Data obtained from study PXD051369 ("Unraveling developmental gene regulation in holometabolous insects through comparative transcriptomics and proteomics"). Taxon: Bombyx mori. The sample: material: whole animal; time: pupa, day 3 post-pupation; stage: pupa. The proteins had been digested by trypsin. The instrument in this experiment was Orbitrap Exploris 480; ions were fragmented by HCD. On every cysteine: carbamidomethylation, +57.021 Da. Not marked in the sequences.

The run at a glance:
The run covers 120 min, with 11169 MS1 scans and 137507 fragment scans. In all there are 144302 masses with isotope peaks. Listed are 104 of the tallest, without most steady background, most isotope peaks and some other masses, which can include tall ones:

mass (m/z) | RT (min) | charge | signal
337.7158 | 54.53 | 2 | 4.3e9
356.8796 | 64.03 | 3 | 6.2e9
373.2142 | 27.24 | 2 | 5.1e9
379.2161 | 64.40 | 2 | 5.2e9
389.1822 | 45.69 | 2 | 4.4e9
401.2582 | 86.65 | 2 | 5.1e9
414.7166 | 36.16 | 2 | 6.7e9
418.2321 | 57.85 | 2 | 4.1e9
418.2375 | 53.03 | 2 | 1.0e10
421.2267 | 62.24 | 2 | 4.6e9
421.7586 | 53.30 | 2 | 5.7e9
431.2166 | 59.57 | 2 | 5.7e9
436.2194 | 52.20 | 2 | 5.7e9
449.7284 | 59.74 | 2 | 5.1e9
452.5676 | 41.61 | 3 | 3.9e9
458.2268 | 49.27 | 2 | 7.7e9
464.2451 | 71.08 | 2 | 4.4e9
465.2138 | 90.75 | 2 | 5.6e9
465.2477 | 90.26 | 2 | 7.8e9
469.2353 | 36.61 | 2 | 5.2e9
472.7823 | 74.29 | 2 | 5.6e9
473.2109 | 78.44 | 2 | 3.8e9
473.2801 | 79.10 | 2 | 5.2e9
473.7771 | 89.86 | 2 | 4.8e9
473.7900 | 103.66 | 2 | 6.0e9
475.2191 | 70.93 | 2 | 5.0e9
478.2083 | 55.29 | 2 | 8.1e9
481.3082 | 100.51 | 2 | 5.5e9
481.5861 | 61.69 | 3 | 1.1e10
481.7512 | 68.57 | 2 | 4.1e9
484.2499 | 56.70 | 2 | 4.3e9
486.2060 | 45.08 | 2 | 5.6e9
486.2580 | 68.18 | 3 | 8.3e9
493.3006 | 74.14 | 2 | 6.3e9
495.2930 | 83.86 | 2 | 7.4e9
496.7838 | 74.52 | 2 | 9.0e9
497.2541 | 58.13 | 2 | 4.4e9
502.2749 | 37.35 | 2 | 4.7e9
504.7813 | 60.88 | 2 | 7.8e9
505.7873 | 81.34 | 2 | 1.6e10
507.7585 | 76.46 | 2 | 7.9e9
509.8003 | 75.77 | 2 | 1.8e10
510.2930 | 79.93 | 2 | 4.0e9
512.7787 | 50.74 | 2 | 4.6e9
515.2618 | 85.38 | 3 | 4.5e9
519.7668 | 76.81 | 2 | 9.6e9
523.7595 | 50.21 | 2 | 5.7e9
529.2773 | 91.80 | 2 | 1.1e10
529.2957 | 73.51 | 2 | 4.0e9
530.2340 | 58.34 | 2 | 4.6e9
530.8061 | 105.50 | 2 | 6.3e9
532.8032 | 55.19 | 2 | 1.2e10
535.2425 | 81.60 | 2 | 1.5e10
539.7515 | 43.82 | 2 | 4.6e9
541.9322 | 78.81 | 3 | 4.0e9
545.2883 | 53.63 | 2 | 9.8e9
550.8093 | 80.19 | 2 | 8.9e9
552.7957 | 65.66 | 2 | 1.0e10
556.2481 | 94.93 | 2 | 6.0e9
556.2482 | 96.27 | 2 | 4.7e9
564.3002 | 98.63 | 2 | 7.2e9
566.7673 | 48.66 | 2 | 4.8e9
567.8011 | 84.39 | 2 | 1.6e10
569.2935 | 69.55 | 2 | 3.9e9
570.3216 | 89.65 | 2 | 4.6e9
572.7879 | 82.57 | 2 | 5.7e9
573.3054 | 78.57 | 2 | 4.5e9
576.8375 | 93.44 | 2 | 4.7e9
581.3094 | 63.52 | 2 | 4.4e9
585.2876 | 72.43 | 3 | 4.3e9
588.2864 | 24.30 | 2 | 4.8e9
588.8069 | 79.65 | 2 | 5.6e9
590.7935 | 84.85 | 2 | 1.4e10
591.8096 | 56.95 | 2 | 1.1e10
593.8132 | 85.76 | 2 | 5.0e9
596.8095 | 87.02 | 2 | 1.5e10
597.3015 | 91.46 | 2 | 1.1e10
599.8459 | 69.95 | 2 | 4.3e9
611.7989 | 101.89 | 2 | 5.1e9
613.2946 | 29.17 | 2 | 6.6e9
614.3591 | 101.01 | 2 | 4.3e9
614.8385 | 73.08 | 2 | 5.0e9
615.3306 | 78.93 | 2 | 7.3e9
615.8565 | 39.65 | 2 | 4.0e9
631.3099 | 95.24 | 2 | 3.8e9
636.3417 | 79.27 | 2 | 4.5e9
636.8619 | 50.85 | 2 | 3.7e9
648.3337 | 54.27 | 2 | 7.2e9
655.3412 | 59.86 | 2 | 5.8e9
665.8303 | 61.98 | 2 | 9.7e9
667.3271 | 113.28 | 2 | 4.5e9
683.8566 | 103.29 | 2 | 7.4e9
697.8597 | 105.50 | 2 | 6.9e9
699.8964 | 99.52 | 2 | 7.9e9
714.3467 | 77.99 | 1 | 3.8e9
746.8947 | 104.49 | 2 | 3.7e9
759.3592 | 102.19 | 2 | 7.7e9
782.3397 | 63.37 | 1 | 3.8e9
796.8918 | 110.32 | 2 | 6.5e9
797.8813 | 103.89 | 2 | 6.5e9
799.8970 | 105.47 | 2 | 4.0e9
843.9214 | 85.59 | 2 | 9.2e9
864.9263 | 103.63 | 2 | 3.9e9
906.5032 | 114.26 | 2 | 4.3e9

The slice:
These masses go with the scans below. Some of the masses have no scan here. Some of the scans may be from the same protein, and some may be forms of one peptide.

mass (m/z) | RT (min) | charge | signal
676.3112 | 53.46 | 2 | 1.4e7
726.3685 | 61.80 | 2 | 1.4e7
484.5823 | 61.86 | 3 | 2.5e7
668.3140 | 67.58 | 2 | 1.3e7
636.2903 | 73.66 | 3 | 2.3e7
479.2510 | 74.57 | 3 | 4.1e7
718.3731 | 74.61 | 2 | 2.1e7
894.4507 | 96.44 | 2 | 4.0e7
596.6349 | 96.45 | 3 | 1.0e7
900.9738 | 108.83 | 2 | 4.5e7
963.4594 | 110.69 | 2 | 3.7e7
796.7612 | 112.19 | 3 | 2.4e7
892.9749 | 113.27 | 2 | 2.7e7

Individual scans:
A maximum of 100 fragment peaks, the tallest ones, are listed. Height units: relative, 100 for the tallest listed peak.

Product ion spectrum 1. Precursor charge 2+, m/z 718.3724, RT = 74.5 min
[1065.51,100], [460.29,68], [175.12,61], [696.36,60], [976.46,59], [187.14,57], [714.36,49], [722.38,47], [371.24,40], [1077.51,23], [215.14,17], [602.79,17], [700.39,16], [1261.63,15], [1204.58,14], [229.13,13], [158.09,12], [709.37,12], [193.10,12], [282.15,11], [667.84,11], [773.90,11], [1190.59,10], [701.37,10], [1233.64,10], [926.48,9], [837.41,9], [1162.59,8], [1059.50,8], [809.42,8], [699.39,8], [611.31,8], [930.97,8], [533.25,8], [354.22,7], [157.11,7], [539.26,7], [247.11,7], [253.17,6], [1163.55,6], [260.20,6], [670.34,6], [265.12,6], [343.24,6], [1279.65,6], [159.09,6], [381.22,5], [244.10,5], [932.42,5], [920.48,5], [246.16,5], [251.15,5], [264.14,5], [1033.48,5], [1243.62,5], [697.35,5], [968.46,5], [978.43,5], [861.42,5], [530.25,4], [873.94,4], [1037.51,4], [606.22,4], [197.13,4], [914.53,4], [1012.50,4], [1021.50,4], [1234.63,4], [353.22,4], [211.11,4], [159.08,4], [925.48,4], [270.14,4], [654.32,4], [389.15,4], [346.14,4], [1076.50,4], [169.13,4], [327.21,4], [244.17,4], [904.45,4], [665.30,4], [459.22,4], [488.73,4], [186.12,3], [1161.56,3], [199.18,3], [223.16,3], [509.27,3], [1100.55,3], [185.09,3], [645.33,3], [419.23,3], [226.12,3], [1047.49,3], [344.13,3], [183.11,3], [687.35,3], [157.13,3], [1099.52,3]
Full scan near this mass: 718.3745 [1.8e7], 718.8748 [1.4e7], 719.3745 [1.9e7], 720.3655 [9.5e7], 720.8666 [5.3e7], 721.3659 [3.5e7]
Explained peaks: 157.11 = y1-H2O, 158.09 = y1-NH3, 175.12 = y1, 187.14 = a2, 197.13 = b2-H2O, 215.14 = b2, 229.13 = y2-NH3, 246.16 = y2, 343.24 = a3, 344.13 = PMD internal, 354.22 = b3-NH3, 371.24 = b3, 460.29 = y4, 488.73 = b8++, 530.25 = b9-H2O++, 533.25 = y9++, 539.26 = b9++, 602.79 = y10-NH3++, 606.22 = PMDFD internal, 611.31 = y10++, 709.37 = prec-H2O++, 714.36 = b6, 722.38 = y6, 837.41 = y7, 861.42 = b7, 976.46 = b8, 1047.49 = y9-H2O, 1059.50 = b9-H2O, 1065.51 = y9, 1077.51 = b9, 1190.59 = b10, 1204.58 = y10-NH3, 1243.62 = b11-H2O, 1261.63 = b11
Match: TIRPMDFDTIAR
Reliability: 0.99
Source protein: Pyruvate dehydrogenase E1 component subunit beta (733134, A0A8R2GB13)

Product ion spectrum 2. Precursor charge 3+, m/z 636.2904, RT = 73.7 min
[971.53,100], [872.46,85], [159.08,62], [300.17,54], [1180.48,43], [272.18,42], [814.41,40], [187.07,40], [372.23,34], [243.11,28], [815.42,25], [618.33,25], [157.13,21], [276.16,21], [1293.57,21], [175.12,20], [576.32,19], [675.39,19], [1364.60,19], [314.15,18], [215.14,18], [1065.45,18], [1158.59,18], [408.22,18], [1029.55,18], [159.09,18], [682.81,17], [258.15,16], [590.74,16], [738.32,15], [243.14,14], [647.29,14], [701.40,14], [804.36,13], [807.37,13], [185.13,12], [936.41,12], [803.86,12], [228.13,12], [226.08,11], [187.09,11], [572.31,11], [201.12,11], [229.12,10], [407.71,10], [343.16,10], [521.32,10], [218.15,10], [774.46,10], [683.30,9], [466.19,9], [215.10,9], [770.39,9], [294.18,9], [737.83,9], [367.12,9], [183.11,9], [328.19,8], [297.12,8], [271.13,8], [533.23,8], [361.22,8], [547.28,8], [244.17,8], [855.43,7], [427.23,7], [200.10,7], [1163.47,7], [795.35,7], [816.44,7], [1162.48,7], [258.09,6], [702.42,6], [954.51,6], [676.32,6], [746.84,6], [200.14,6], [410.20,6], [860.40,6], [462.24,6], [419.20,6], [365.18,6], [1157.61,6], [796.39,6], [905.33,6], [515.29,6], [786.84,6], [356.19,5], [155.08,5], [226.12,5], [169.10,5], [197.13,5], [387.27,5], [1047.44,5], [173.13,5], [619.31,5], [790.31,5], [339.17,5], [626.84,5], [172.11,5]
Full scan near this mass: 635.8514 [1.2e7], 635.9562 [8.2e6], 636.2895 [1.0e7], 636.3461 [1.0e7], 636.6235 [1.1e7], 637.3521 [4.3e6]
Explained peaks: 159.08 = a2, 187.07 = b2, 187.09 = y3-H2O++, 258.15 = y2-H2O, 276.16 = y2, 314.15 = NQA internal, 356.19 = LNQ internal, 427.23 = ALNQ internal, 533.23 = y8++, 547.28 = y4, 590.74 = y9++, 647.29 = y10++, 676.32 = y5, 682.81 = y11++, 737.83 = y12-H2O++, 738.32 = y12-NH3++, 746.84 = y12++, 795.35 = y13-NH3++, 803.86 = y13++, 804.36 = y13++ isotope, 807.37 = y6, 860.40 = y14++, 936.41 = y7, 1047.44 = y8-H2O, 1065.45 = y8, 1162.48 = y9-H2O, 1163.47 = y9-H2O isotope, 1180.48 = y9, 1293.57 = y10, 1364.60 = y11
Match: DALNQAIDEEMERDEK with an M+1 precursor
Reliability: 0.99
Source protein: Pyruvate dehydrogenase E1 component subunit beta (733134, A0A8R2GB13)

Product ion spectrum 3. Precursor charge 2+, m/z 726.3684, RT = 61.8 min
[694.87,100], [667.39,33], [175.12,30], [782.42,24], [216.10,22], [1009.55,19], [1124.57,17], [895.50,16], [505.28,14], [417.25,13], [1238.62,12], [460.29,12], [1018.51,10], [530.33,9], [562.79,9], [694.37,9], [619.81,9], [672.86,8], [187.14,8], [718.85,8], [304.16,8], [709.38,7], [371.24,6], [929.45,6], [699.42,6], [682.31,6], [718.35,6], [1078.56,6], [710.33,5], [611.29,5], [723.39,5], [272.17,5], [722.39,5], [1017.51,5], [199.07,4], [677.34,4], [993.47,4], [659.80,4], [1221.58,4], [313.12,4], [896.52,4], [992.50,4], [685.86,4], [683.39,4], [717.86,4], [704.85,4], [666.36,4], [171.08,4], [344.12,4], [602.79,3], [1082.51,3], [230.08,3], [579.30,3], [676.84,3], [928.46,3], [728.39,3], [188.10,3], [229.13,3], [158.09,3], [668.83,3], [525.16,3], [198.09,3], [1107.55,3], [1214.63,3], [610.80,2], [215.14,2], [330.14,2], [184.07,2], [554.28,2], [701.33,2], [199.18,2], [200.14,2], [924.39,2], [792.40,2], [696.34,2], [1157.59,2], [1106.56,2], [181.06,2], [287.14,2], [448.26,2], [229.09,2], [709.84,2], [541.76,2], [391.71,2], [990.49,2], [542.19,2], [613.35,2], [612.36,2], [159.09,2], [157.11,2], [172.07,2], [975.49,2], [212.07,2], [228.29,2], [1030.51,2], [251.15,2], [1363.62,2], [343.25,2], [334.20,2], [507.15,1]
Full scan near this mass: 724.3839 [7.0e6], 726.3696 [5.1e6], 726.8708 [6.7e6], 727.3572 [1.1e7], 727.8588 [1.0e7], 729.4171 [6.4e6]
Against scan 1, the neutral mass is about 15.99 Da heavier. Shared peaks include that scan's b2, b3, y1, y4 and y6.
Explained peaks: 157.11 = y1-H2O, 158.09 = y1-NH3, 175.12 = y1, 187.14 = a2, 215.14 = b2, 229.13 = y2-NH3, 343.25 = a3, 371.24 = b3, 460.29 = y4, 666.36 = b6-CH4SO, 694.37 = prec-CH4SO++, 717.86 = prec-NH3++, 718.35 = prec-NH3++ isotope, 722.39 = y6, 928.46 = b8-CH4SO
Match: TIRPM[Oxidation]DFDTIAR
Reliability: 0.90
Source protein: Pyruvate dehydrogenase E1 component subunit beta (733134, A0A8R2GB13)

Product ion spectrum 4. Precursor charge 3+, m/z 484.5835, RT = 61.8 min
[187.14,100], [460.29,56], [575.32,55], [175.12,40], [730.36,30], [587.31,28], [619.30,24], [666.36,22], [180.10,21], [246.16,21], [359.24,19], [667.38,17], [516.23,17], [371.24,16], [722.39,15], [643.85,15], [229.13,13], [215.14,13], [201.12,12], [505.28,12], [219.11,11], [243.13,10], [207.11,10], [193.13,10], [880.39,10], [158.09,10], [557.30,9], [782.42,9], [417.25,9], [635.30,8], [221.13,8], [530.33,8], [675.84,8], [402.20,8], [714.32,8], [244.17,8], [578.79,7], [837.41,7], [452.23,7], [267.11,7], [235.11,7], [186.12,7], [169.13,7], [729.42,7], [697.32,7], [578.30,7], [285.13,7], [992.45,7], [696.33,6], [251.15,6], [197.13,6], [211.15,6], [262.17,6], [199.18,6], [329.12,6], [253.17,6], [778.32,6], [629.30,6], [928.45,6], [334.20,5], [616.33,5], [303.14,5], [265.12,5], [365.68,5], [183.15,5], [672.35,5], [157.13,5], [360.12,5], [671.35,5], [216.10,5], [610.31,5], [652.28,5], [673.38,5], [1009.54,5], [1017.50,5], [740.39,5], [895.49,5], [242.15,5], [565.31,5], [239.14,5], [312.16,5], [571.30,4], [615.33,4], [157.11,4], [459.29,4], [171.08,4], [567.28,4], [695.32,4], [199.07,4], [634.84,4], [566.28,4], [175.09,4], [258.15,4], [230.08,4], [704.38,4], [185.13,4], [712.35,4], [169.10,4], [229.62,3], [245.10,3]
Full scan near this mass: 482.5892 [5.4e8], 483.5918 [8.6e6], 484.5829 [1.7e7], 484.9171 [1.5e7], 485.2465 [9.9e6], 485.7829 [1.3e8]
Same neutral mass as scan 3, in a different charge state and at about the same time. Recurring here: scan 3's b2, b3, y1, y4 and y6.
Explained peaks: 157.11 = y1-H2O, 157.13 = IA-CO internal, 158.09 = y1-NH3, 175.12 = y1, 185.13 = IA internal, 186.12 = b3++, 187.14 = a2, 197.13 = b2-H2O, 215.14 = b2, 229.13 = y2-NH3, 245.10 = PM[Oxidation] internal, 246.16 = y2, 359.24 = y3, 360.12 = PM[Oxidation]D internal, 365.68 = b6++, 371.24 = b3, 460.29 = y4, 516.23 = RPM[Oxidation]D internal, 557.30 = y5-H2O, 575.32 = y5, 587.31 = y10-CH4SO++, 610.31 = y10-H2O++, 615.33 = b5, 619.30 = y10++, 643.85 = y11-CH4SO++, 666.36 = b6-CH4SO, 675.84 = y11++, 712.35 = b6-H2O, 722.39 = y6, 730.36 = b6, 837.41 = y7, 928.45 = b8-CH4SO, 992.45 = b8, 1017.50 = y9-CH4SO
Match: TIRPM[Oxidation]DFDTIAR
Reliability: 0.99
Source protein: Pyruvate dehydrogenase E1 component subunit beta (733134, A0A8R2GB13)

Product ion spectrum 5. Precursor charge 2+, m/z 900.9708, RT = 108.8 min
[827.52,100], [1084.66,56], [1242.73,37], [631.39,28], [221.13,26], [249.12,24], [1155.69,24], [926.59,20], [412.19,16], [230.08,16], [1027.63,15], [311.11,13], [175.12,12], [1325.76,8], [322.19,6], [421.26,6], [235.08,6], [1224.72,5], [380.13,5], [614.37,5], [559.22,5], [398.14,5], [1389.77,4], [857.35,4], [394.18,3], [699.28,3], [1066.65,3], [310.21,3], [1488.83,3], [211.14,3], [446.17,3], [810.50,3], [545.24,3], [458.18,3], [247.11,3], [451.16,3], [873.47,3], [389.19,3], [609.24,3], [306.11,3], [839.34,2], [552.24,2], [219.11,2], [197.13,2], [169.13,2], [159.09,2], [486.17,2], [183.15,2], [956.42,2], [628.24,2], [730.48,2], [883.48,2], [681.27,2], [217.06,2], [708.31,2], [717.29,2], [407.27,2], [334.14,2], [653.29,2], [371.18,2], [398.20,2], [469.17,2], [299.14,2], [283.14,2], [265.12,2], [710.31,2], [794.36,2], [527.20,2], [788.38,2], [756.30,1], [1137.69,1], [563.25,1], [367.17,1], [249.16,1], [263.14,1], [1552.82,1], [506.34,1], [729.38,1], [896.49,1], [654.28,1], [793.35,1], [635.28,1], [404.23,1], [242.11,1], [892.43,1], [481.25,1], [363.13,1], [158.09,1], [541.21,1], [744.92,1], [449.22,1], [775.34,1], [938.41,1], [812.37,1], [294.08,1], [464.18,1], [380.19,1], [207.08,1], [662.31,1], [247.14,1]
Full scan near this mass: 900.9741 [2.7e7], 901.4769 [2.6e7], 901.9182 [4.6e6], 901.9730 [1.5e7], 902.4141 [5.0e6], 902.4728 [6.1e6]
Explained peaks: 158.09 = y1-NH3, 169.13 = VP-CO internal, 175.12 = y1, 183.15 = PI-CO internal, 197.13 = VP internal, 207.08 = M[Oxidation]S-CO internal, 211.14 = PI internal, 217.06 = M[Oxidation]S-H2O internal, 221.13 = a2, 235.08 = M[Oxidation]S internal, 247.14 = VF internal, 249.12 = b2, 306.11 = M[Oxidation]SA internal, 310.21 = VPI internal, 311.11 = YM[Oxidation] internal, 322.19 = y2, 380.13 = YM[Oxidation]S-H2O internal, 394.18 = b3-H2O, 398.14 = YM[Oxidation]S internal, 404.23 = y3-NH3, 407.27 = PVPI internal, 412.19 = b3, 421.26 = y3, 458.18 = FYM[Oxidation] internal, 469.17 = YM[Oxidation]SA internal, 506.34 = PVPIV internal, 559.22 = b4, 614.37 = y5-NH3, 631.39 = y5, 699.28 = b6-H2O, 710.31 = b7-CH4SO, 717.29 = b6, 756.30 = b7-H2O, 827.52 = y7, 857.35 = b8-H2O, 926.59 = y8, 956.42 = b9-H2O, 1027.63 = y9, 1066.65 = y10-H2O, 1084.66 = y10, 1137.69 = y11-H2O, 1155.69 = y11, 1224.72 = y12-H2O, 1242.73 = y12, 1325.76 = y13-CH4SO, 1389.77 = y13, 1488.83 = y14-CH4SO, 1552.82 = y14
Match: TFYM[Oxidation]SAGTVPVPIVFR
Reliability: 0.99
Source protein: Pyruvate dehydrogenase E1 component subunit beta (733134, A0A8R2GB13)

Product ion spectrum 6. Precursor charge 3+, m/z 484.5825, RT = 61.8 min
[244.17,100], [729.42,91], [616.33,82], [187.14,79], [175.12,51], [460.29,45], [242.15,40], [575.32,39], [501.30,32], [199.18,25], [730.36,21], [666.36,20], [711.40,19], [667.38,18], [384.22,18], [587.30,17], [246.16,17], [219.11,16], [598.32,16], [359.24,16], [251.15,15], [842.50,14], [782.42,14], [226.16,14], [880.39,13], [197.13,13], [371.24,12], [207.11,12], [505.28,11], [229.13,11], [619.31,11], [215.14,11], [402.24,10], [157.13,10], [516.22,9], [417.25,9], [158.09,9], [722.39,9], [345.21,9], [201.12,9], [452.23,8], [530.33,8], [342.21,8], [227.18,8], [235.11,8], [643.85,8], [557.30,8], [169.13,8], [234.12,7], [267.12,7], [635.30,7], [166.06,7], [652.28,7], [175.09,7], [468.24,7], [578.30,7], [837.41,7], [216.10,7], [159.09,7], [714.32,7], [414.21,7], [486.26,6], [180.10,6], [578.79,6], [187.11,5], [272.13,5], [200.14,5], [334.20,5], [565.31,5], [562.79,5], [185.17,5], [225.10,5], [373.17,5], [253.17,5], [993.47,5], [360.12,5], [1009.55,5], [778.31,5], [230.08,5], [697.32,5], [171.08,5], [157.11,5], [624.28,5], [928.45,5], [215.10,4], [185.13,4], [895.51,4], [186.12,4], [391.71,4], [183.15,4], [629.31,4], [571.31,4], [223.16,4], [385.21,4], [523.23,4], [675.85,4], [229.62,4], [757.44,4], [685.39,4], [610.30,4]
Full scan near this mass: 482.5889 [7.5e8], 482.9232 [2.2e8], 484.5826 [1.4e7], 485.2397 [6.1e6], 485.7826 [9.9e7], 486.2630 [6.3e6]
The same precursor as scan 4 and at about the same time. Shared peaks include scan 4's y2, y3, y4, y5, y6, y7, y10++ and y11++.
Explained peaks: 158.09 = y1-NH3, 175.12 = y1, 186.12 = b3++, 187.14 = a2, 197.13 = b2-H2O, 215.14 = b2, 229.13 = y2-NH3, 246.16 = y2, 359.24 = y3, 360.12 = PM[Oxidation]D internal, 371.24 = b3, 460.29 = y4, 516.22 = RPM[Oxidation]D internal, 557.30 = y5-H2O, 575.32 = y5, 587.30 = y10-CH4SO++, 610.30 = y10-H2O++, 619.31 = y10++, 643.85 = y11-CH4SO++, 666.36 = b6-CH4SO, 675.85 = y11++, 722.39 = y6, 730.36 = b6, 837.41 = y7, 928.45 = b8-CH4SO
Match: TIRPM[Oxidation]DFDTIAR
Reliability: 0.99
Source protein: Pyruvate dehydrogenase E1 component subunit beta (733134, A0A8R2GB13)

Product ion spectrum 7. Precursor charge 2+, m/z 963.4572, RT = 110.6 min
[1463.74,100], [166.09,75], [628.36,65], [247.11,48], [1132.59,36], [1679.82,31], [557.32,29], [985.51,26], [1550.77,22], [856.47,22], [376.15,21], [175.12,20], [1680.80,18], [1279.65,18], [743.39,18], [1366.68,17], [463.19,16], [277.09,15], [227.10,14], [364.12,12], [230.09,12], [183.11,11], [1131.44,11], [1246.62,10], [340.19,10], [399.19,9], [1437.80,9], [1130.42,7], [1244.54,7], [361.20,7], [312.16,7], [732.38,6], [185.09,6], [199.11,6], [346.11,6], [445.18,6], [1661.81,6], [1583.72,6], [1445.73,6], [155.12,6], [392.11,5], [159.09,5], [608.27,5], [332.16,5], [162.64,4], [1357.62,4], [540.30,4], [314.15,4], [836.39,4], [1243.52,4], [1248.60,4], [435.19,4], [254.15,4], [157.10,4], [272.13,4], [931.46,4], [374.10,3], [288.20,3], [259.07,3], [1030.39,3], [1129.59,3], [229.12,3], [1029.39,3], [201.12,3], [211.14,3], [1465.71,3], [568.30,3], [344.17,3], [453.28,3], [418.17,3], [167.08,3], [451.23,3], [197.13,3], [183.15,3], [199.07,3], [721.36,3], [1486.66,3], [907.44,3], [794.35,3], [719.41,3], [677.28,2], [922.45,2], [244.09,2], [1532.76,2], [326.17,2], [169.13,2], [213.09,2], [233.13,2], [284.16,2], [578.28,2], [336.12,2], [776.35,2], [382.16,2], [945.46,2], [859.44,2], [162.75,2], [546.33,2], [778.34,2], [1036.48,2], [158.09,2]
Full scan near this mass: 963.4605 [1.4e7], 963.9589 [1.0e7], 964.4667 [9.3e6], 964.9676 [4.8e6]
Explained peaks: 157.10 = SP-CO internal, 158.09 = y1-NH3, 159.09 = immonium W, 167.08 = SP-H2O internal, 169.13 = PV-CO internal, 175.12 = y1, 183.11 = b2-CH4SO, 185.09 = SP internal, 197.13 = PV internal, 201.12 = LD-CO internal, 229.12 = LD internal, 247.11 = b2, 259.07 = M[Oxidation]E-H2O internal, 272.13 = SPS internal, 277.09 = M[Oxidation]E internal, 312.16 = b3-CH4SO, 314.15 = PSF-H2O internal, 332.16 = PSF internal, 344.17 = y2-NH3, 346.11 = M[Oxidation]ES-H2O internal, 361.20 = y2, 364.12 = M[Oxidation]ES internal, 376.15 = b3, 399.19 = b4-CH4SO, 435.19 = a4, 445.18 = b4-H2O, 463.19 = b4, 540.30 = y4-NH3, 557.32 = y4, 608.27 = PSFFE internal, 628.36 = y5, 721.36 = PSFFEL internal, 732.38 = y12++, 743.39 = y6, 794.35 = b7, 856.47 = y7, 931.46 = prec-CH4SO++, 985.51 = y8, 1132.59 = y9, 1279.65 = y10, 1366.68 = y11, 1445.73 = y12-H2O, 1463.74 = y12, 1532.76 = y13-H2O, 1550.77 = y13, 1661.81 = y14-H2O, 1679.82 = y14
Match: VM[Oxidation]ESPSFFELDAPVWR
Reliability: 0.99
Source protein: Pyruvate dehydrogenase E1 component subunit beta (733134, A0A8R2GB13)

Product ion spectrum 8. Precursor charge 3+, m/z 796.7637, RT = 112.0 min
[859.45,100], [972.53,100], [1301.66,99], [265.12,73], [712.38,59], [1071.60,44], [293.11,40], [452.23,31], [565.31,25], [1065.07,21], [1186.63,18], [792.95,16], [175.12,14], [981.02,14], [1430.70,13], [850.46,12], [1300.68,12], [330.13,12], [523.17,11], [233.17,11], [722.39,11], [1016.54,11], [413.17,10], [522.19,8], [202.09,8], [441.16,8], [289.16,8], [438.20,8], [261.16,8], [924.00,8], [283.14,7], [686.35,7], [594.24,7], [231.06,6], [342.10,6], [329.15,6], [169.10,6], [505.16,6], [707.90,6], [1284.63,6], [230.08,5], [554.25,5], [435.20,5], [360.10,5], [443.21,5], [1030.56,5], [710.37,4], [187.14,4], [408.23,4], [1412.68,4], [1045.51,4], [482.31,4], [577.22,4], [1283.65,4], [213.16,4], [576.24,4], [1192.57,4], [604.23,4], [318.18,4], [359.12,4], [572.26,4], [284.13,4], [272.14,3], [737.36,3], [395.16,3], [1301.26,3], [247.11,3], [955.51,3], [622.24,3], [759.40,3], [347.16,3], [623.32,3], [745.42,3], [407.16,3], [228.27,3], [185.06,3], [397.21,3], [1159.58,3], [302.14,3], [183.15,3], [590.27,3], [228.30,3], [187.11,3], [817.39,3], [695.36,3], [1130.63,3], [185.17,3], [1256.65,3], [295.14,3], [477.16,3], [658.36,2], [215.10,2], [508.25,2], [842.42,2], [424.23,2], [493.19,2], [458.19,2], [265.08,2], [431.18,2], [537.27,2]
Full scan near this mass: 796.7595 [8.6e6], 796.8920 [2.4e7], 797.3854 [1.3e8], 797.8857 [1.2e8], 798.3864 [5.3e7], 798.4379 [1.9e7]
Explained peaks: 187.14 = a2, 261.16 = y2, 318.18 = y3, 397.21 = b4-H2O, 565.31 = y11++, 623.32 = b6, 707.90 = y14++, 722.39 = b7, 745.42 = y7, 955.51 = b10-H2O, 1030.56 = y10, 1159.58 = b12
Match: TLEAHAVPGPADVVDAVTNVLGNK with an M+1 precursor
Reliability: 0.25
Source protein: Pyruvate dehydrogenase E1 component subunit beta (733134, A0A8R2GB13), if the peptide is right

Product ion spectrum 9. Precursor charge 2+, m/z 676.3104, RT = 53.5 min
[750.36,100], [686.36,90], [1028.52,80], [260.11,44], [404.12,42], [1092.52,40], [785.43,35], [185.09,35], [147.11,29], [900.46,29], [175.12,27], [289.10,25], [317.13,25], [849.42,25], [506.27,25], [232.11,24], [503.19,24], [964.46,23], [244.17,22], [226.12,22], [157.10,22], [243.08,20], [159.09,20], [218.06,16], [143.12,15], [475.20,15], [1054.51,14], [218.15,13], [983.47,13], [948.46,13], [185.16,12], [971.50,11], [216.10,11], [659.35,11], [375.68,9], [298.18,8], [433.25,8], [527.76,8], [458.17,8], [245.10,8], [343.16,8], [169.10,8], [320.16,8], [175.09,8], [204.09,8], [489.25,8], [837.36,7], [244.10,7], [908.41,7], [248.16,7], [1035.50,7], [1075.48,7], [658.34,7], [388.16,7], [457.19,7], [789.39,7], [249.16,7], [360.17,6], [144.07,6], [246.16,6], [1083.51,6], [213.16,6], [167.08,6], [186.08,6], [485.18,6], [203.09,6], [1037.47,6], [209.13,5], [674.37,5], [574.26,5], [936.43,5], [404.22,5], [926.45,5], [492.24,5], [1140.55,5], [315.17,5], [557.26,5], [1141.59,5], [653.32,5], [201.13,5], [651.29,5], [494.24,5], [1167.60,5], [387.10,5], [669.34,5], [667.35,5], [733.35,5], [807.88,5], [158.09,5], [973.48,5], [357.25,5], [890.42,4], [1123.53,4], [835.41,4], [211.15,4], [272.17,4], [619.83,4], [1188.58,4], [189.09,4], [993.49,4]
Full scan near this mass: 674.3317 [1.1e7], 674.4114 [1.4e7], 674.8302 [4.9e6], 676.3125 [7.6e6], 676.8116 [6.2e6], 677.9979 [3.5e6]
Explained peaks: 158.09 = y1-NH3, 175.12 = y1, 232.11 = a2, 244.10 = GAD internal, 246.16 = y2, 260.11 = b2, 289.10 = CGA internal, 317.13 = b3, 343.16 = GADV internal, 360.17 = a4, 375.68 = y6++, 388.16 = b4, 404.12 = CGAD internal, 475.20 = a5, 485.18 = b5-H2O, 489.25 = y4-NH3, 503.19 = b5, 506.27 = y4, 653.32 = y5, 686.36 = y6-CH4SO, 750.36 = y6, 785.43 = y7-CH4SO, 849.42 = y7, 900.46 = y8-CH4SO, 964.46 = y8, 971.50 = y9-CH4SO, 1028.52 = y10-CH4SO, 1035.50 = y9, 1092.52 = y10
Match: VCGADVPM[Oxidation]PYAR
Reliability: 0.99
Source protein: Pyruvate dehydrogenase E1 component subunit beta (733134, A0A8R2GB13)

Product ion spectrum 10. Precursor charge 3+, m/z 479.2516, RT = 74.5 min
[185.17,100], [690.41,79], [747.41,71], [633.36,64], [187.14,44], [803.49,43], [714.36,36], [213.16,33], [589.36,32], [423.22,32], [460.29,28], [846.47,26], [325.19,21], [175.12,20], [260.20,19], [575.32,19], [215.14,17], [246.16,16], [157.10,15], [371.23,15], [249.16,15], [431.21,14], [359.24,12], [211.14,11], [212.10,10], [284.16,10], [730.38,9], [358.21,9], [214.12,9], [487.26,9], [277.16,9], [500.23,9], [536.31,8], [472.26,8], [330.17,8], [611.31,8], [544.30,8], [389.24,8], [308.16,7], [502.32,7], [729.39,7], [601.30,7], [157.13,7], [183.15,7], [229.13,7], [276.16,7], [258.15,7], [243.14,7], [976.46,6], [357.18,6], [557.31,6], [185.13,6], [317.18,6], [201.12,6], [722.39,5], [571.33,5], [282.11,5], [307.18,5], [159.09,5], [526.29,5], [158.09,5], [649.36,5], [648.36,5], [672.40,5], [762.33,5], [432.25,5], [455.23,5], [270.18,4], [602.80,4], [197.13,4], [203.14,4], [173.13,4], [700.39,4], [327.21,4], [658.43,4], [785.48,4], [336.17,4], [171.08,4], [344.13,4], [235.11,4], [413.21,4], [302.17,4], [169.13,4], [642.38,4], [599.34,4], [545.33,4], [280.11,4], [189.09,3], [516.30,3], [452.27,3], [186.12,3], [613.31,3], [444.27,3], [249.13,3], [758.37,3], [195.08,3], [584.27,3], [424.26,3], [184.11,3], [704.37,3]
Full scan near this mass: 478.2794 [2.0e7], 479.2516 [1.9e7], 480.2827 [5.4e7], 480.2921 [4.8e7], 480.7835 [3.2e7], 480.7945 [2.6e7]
Same neutral mass as scan 1, at another charge and at about the same time. The peaks in common include that scan's b2, b6, b8, y1, y2, y4, y6 and y10++.
Explained peaks: 158.09 = y1-NH3, 175.12 = y1, 186.12 = b3++, 187.14 = a2, 197.13 = b2-H2O, 215.14 = b2, 229.13 = y2-NH3, 246.16 = y2, 330.17 = DTI internal, 344.13 = PMD internal, 359.24 = y3, 431.21 = b7++, 460.29 = y4, 500.23 = RPMD internal, 557.31 = y5-H2O, 575.32 = y5, 599.34 = b5, 602.80 = y10-NH3++, 611.31 = y10++, 704.37 = y6-H2O, 714.36 = b6, 722.39 = y6, 976.46 = b8
Match: TIRPMDFDTIAR
Reliability: 0.99
Source protein: Pyruvate dehydrogenase E1 component subunit beta (733134, A0A8R2GB13)

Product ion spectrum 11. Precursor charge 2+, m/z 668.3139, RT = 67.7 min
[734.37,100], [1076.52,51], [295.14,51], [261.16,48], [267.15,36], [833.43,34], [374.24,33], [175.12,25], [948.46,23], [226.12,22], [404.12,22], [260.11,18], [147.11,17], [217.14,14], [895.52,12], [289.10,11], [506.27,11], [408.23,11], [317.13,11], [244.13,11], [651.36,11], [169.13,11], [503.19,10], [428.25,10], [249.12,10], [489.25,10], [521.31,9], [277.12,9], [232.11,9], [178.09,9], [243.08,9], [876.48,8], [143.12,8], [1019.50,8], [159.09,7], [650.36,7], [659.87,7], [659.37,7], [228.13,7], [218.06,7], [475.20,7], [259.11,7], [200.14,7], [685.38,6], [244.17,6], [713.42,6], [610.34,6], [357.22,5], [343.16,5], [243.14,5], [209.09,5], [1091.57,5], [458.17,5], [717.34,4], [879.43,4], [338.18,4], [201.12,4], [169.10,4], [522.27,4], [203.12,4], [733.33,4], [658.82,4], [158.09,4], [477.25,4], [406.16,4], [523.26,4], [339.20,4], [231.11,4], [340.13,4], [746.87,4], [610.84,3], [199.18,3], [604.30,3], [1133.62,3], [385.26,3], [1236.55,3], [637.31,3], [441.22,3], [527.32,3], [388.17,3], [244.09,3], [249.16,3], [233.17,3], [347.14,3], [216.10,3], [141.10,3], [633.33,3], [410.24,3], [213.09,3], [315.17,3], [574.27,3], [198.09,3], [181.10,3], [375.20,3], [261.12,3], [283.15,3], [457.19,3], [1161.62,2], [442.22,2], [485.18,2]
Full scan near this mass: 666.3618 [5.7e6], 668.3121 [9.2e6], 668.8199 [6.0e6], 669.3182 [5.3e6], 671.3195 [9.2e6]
Against scan 9, the neutral mass is about 15.99 Da lighter. The peaks in common include scan 9's b2, b3, b4, b5, y1 and y4. Shifted by that mass: scan 9's y5 to 637.31, y6 to 734.37, y7 to 833.43, y8 to 948.46, y9 to 1019.50.
Explained peaks: 158.09 = y1-NH3, 175.12 = y1, 232.11 = a2, 244.09 = GAD internal, 260.11 = b2, 289.10 = CGA internal, 317.13 = b3, 388.17 = b4, 404.12 = CGAD internal, 475.20 = a5, 485.18 = b5-H2O, 489.25 = y4-NH3, 503.19 = b5, 506.27 = y4, 637.31 = y5, 717.34 = y6-NH3, 734.37 = y6, 833.43 = y7, 948.46 = y8, 1019.50 = y9, 1076.52 = y10, 1236.55 = y11
Match: VCGADVPMPYAR
Reliability: 0.99
Source protein: Pyruvate dehydrogenase E1 component subunit beta (733134, A0A8R2GB13)

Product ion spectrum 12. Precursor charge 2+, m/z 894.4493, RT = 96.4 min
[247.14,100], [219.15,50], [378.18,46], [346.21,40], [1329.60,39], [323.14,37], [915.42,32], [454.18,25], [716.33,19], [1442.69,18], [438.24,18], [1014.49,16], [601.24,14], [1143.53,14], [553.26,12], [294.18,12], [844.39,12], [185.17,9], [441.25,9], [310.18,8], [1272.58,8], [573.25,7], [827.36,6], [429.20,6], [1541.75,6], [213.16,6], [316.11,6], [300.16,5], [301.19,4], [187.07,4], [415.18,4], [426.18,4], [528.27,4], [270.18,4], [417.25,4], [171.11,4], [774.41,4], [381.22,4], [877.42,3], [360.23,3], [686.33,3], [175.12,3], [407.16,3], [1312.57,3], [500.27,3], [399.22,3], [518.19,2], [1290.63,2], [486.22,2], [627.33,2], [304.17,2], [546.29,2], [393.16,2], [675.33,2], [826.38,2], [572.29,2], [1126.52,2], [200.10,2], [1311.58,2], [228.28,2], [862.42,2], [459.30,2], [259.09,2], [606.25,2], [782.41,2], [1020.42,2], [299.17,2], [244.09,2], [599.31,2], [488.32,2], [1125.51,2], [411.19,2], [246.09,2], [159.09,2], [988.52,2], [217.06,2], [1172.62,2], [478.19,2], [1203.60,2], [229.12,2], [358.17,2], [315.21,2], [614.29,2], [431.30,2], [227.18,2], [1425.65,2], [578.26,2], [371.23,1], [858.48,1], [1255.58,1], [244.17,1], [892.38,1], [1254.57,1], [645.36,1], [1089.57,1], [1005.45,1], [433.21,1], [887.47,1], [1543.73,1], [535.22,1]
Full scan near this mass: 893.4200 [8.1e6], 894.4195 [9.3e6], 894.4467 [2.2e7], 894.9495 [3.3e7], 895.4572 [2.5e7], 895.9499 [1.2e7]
Explained peaks: 171.11 = LG internal, 185.17 = VL-CO internal, 187.07 = GE internal, 200.10 = AQ internal, 213.16 = VL internal, 219.15 = a2, 229.12 = EV internal, 244.09 = DGA internal, 247.14 = b2, 259.09 = EE internal, 270.18 = VLG internal, 299.17 = VAQ internal, 300.16 = LGE internal, 310.18 = y2, 316.11 = GEE internal, 346.21 = b3, 360.23 = FVL internal, 381.22 = y3, 399.22 = VLGE internal, 407.16 = QYD internal, 415.18 = GEEV internal, 417.25 = FVLG internal, 429.20 = LGEE internal, 431.30 = a4, 438.24 = y4, 459.30 = b4, 478.19 = AQYD internal, 553.26 = y5, 645.36 = b6, 716.33 = y6, 774.41 = b7, 826.38 = y7-H2O, 827.36 = y7-NH3, 844.39 = y7, 915.42 = y8, 1014.49 = y9, 1126.52 = y10-NH3, 1143.53 = y10, 1254.57 = y11-H2O, 1255.58 = y11-H2O isotope, 1272.58 = y11, 1311.58 = y12-H2O, 1312.57 = y12-NH3, 1329.60 = y12, 1425.65 = y13-NH3, 1442.69 = y13, 1541.75 = y14
Match: VFVLGEEVAQYDGAYK
Reliability: 0.99
Source protein: Pyruvate dehydrogenase E1 component subunit beta (733134, A0A8R2GB13)

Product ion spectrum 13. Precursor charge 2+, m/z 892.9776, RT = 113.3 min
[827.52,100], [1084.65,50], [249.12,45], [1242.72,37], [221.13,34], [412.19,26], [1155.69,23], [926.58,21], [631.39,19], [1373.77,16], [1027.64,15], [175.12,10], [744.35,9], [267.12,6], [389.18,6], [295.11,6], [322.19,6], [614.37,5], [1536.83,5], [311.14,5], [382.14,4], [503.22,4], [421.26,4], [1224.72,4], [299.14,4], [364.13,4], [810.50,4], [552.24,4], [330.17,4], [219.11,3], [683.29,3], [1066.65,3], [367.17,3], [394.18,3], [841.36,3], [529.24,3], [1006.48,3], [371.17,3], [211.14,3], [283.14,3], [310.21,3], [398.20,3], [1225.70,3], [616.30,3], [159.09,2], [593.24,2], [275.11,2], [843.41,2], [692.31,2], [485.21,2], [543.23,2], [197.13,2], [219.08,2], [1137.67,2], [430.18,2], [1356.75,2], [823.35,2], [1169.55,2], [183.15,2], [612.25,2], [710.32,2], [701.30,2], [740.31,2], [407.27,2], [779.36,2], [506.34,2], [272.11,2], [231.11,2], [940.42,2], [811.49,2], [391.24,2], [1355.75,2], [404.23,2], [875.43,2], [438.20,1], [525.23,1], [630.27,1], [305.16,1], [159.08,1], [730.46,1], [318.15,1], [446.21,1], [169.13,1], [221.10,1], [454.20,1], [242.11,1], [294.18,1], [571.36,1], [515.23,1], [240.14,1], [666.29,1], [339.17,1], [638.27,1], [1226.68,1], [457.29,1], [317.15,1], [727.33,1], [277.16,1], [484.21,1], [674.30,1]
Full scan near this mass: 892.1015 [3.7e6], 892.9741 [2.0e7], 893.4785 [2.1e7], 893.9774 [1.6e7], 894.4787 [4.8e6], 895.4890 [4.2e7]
Relative to scan 5, this peptide measures about 15.99 Da lighter. Recurring here: scan 5's y3, y5, y7, y8, y9, y10, y11 and y12. Moved by the same mass: scan 5's b4 to 543.23, b6 to 701.30, y13 to 1373.77, y14 to 1536.83.
Explained peaks: 159.08 = SA internal, 169.13 = VP-CO internal, 175.12 = y1, 183.15 = PI-CO internal, 197.13 = VP internal, 211.14 = PI internal, 219.08 = MS internal, 221.13 = a2, 231.11 = b2-H2O, 249.12 = b2, 267.12 = YM-CO internal, 283.14 = FY-CO internal, 294.18 = PVP internal, 295.11 = YM internal, 305.16 = y2-NH3, 310.21 = VPI internal, 311.14 = FY internal, 317.15 = SAGT internal, 322.19 = y2, 364.13 = YMS-H2O internal, 382.14 = YMS internal, 394.18 = b3-H2O, 404.23 = y3-NH3, 407.27 = PVPI internal, 412.19 = b3, 421.26 = y3, 506.34 = PVPIV internal, 515.23 = a4, 543.23 = b4, 612.25 = b5-H2O, 614.37 = y5-NH3, 630.27 = b5, 631.39 = y5, 683.29 = b6-H2O, 701.30 = b6, 730.46 = y6, 740.31 = b7-H2O, 827.52 = y7, 841.36 = b8-H2O, 926.58 = y8, 940.42 = b9-H2O, 1027.64 = y9, 1066.65 = y10-H2O, 1084.65 = y10, 1137.67 = y11-H2O, 1155.69 = y11, 1224.72 = y12-H2O, 1225.70 = y12-NH3, 1242.72 = y12, 1355.75 = y13-H2O, 1356.75 = y13-H2O isotope, 1373.77 = y13, 1536.83 = y14
Match: TFYMSAGTVPVPIVFR
Reliability: 0.99
Source protein: Pyruvate dehydrogenase E1 component subunit beta (733134, A0A8R2GB13)

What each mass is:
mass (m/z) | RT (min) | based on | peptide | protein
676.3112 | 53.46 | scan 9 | VCGADVPM[Oxidation]PYAR | Pyruvate dehydrogenase E1 component subunit beta (A0A8R2GB13)
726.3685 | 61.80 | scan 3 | TIRPM[Oxidation]DFDTIAR | Pyruvate dehydrogenase E1 component subunit beta (A0A8R2GB13)
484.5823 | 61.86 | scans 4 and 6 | TIRPM[Oxidation]DFDTIAR | Pyruvate dehydrogenase E1 component subunit beta (A0A8R2GB13)
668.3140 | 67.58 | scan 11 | VCGADVPMPYAR | Pyruvate dehydrogenase E1 component subunit beta (A0A8R2GB13)
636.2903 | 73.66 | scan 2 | DALNQAIDEEMERDEK with an M+1 precursor | Pyruvate dehydrogenase E1 component subunit beta (A0A8R2GB13)
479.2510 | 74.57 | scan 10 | TIRPMDFDTIAR | Pyruvate dehydrogenase E1 component subunit beta (A0A8R2GB13)
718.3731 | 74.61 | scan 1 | TIRPMDFDTIAR | Pyruvate dehydrogenase E1 component subunit beta (A0A8R2GB13)
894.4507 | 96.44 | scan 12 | VFVLGEEVAQYDGAYK | Pyruvate dehydrogenase E1 component subunit beta (A0A8R2GB13)
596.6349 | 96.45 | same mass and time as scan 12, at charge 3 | VFVLGEEVAQYDGAYK | Pyruvate dehydrogenase E1 component subunit beta (A0A8R2GB13)
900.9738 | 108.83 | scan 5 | TFYM[Oxidation]SAGTVPVPIVFR | Pyruvate dehydrogenase E1 component subunit beta (A0A8R2GB13)
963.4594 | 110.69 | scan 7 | VM[Oxidation]ESPSFFELDAPVWR | Pyruvate dehydrogenase E1 component subunit beta (A0A8R2GB13)
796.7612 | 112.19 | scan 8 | TLEAHAVPGPADVVDAVTNVLGNK with an M+1 precursor (only a guess) | Pyruvate dehydrogenase E1 component subunit beta (A0A8R2GB13), if the peptide is right
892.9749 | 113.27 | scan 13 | TFYMSAGTVPVPIVFR | Pyruvate dehydrogenase E1 component subunit beta (A0A8R2GB13)

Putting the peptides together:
- Scans 1, 2, 3, 4, 5, 6, 7, 9, 10, 11, 12 and 13: 6 peptides of Pyruvate dehydrogenase E1 component subunit beta (733134, A0A8R2GB13). These scans cover residues 36-67, 129-144, 270-281 and 309-336 of its 367 residues. Scan 8 may belong here too.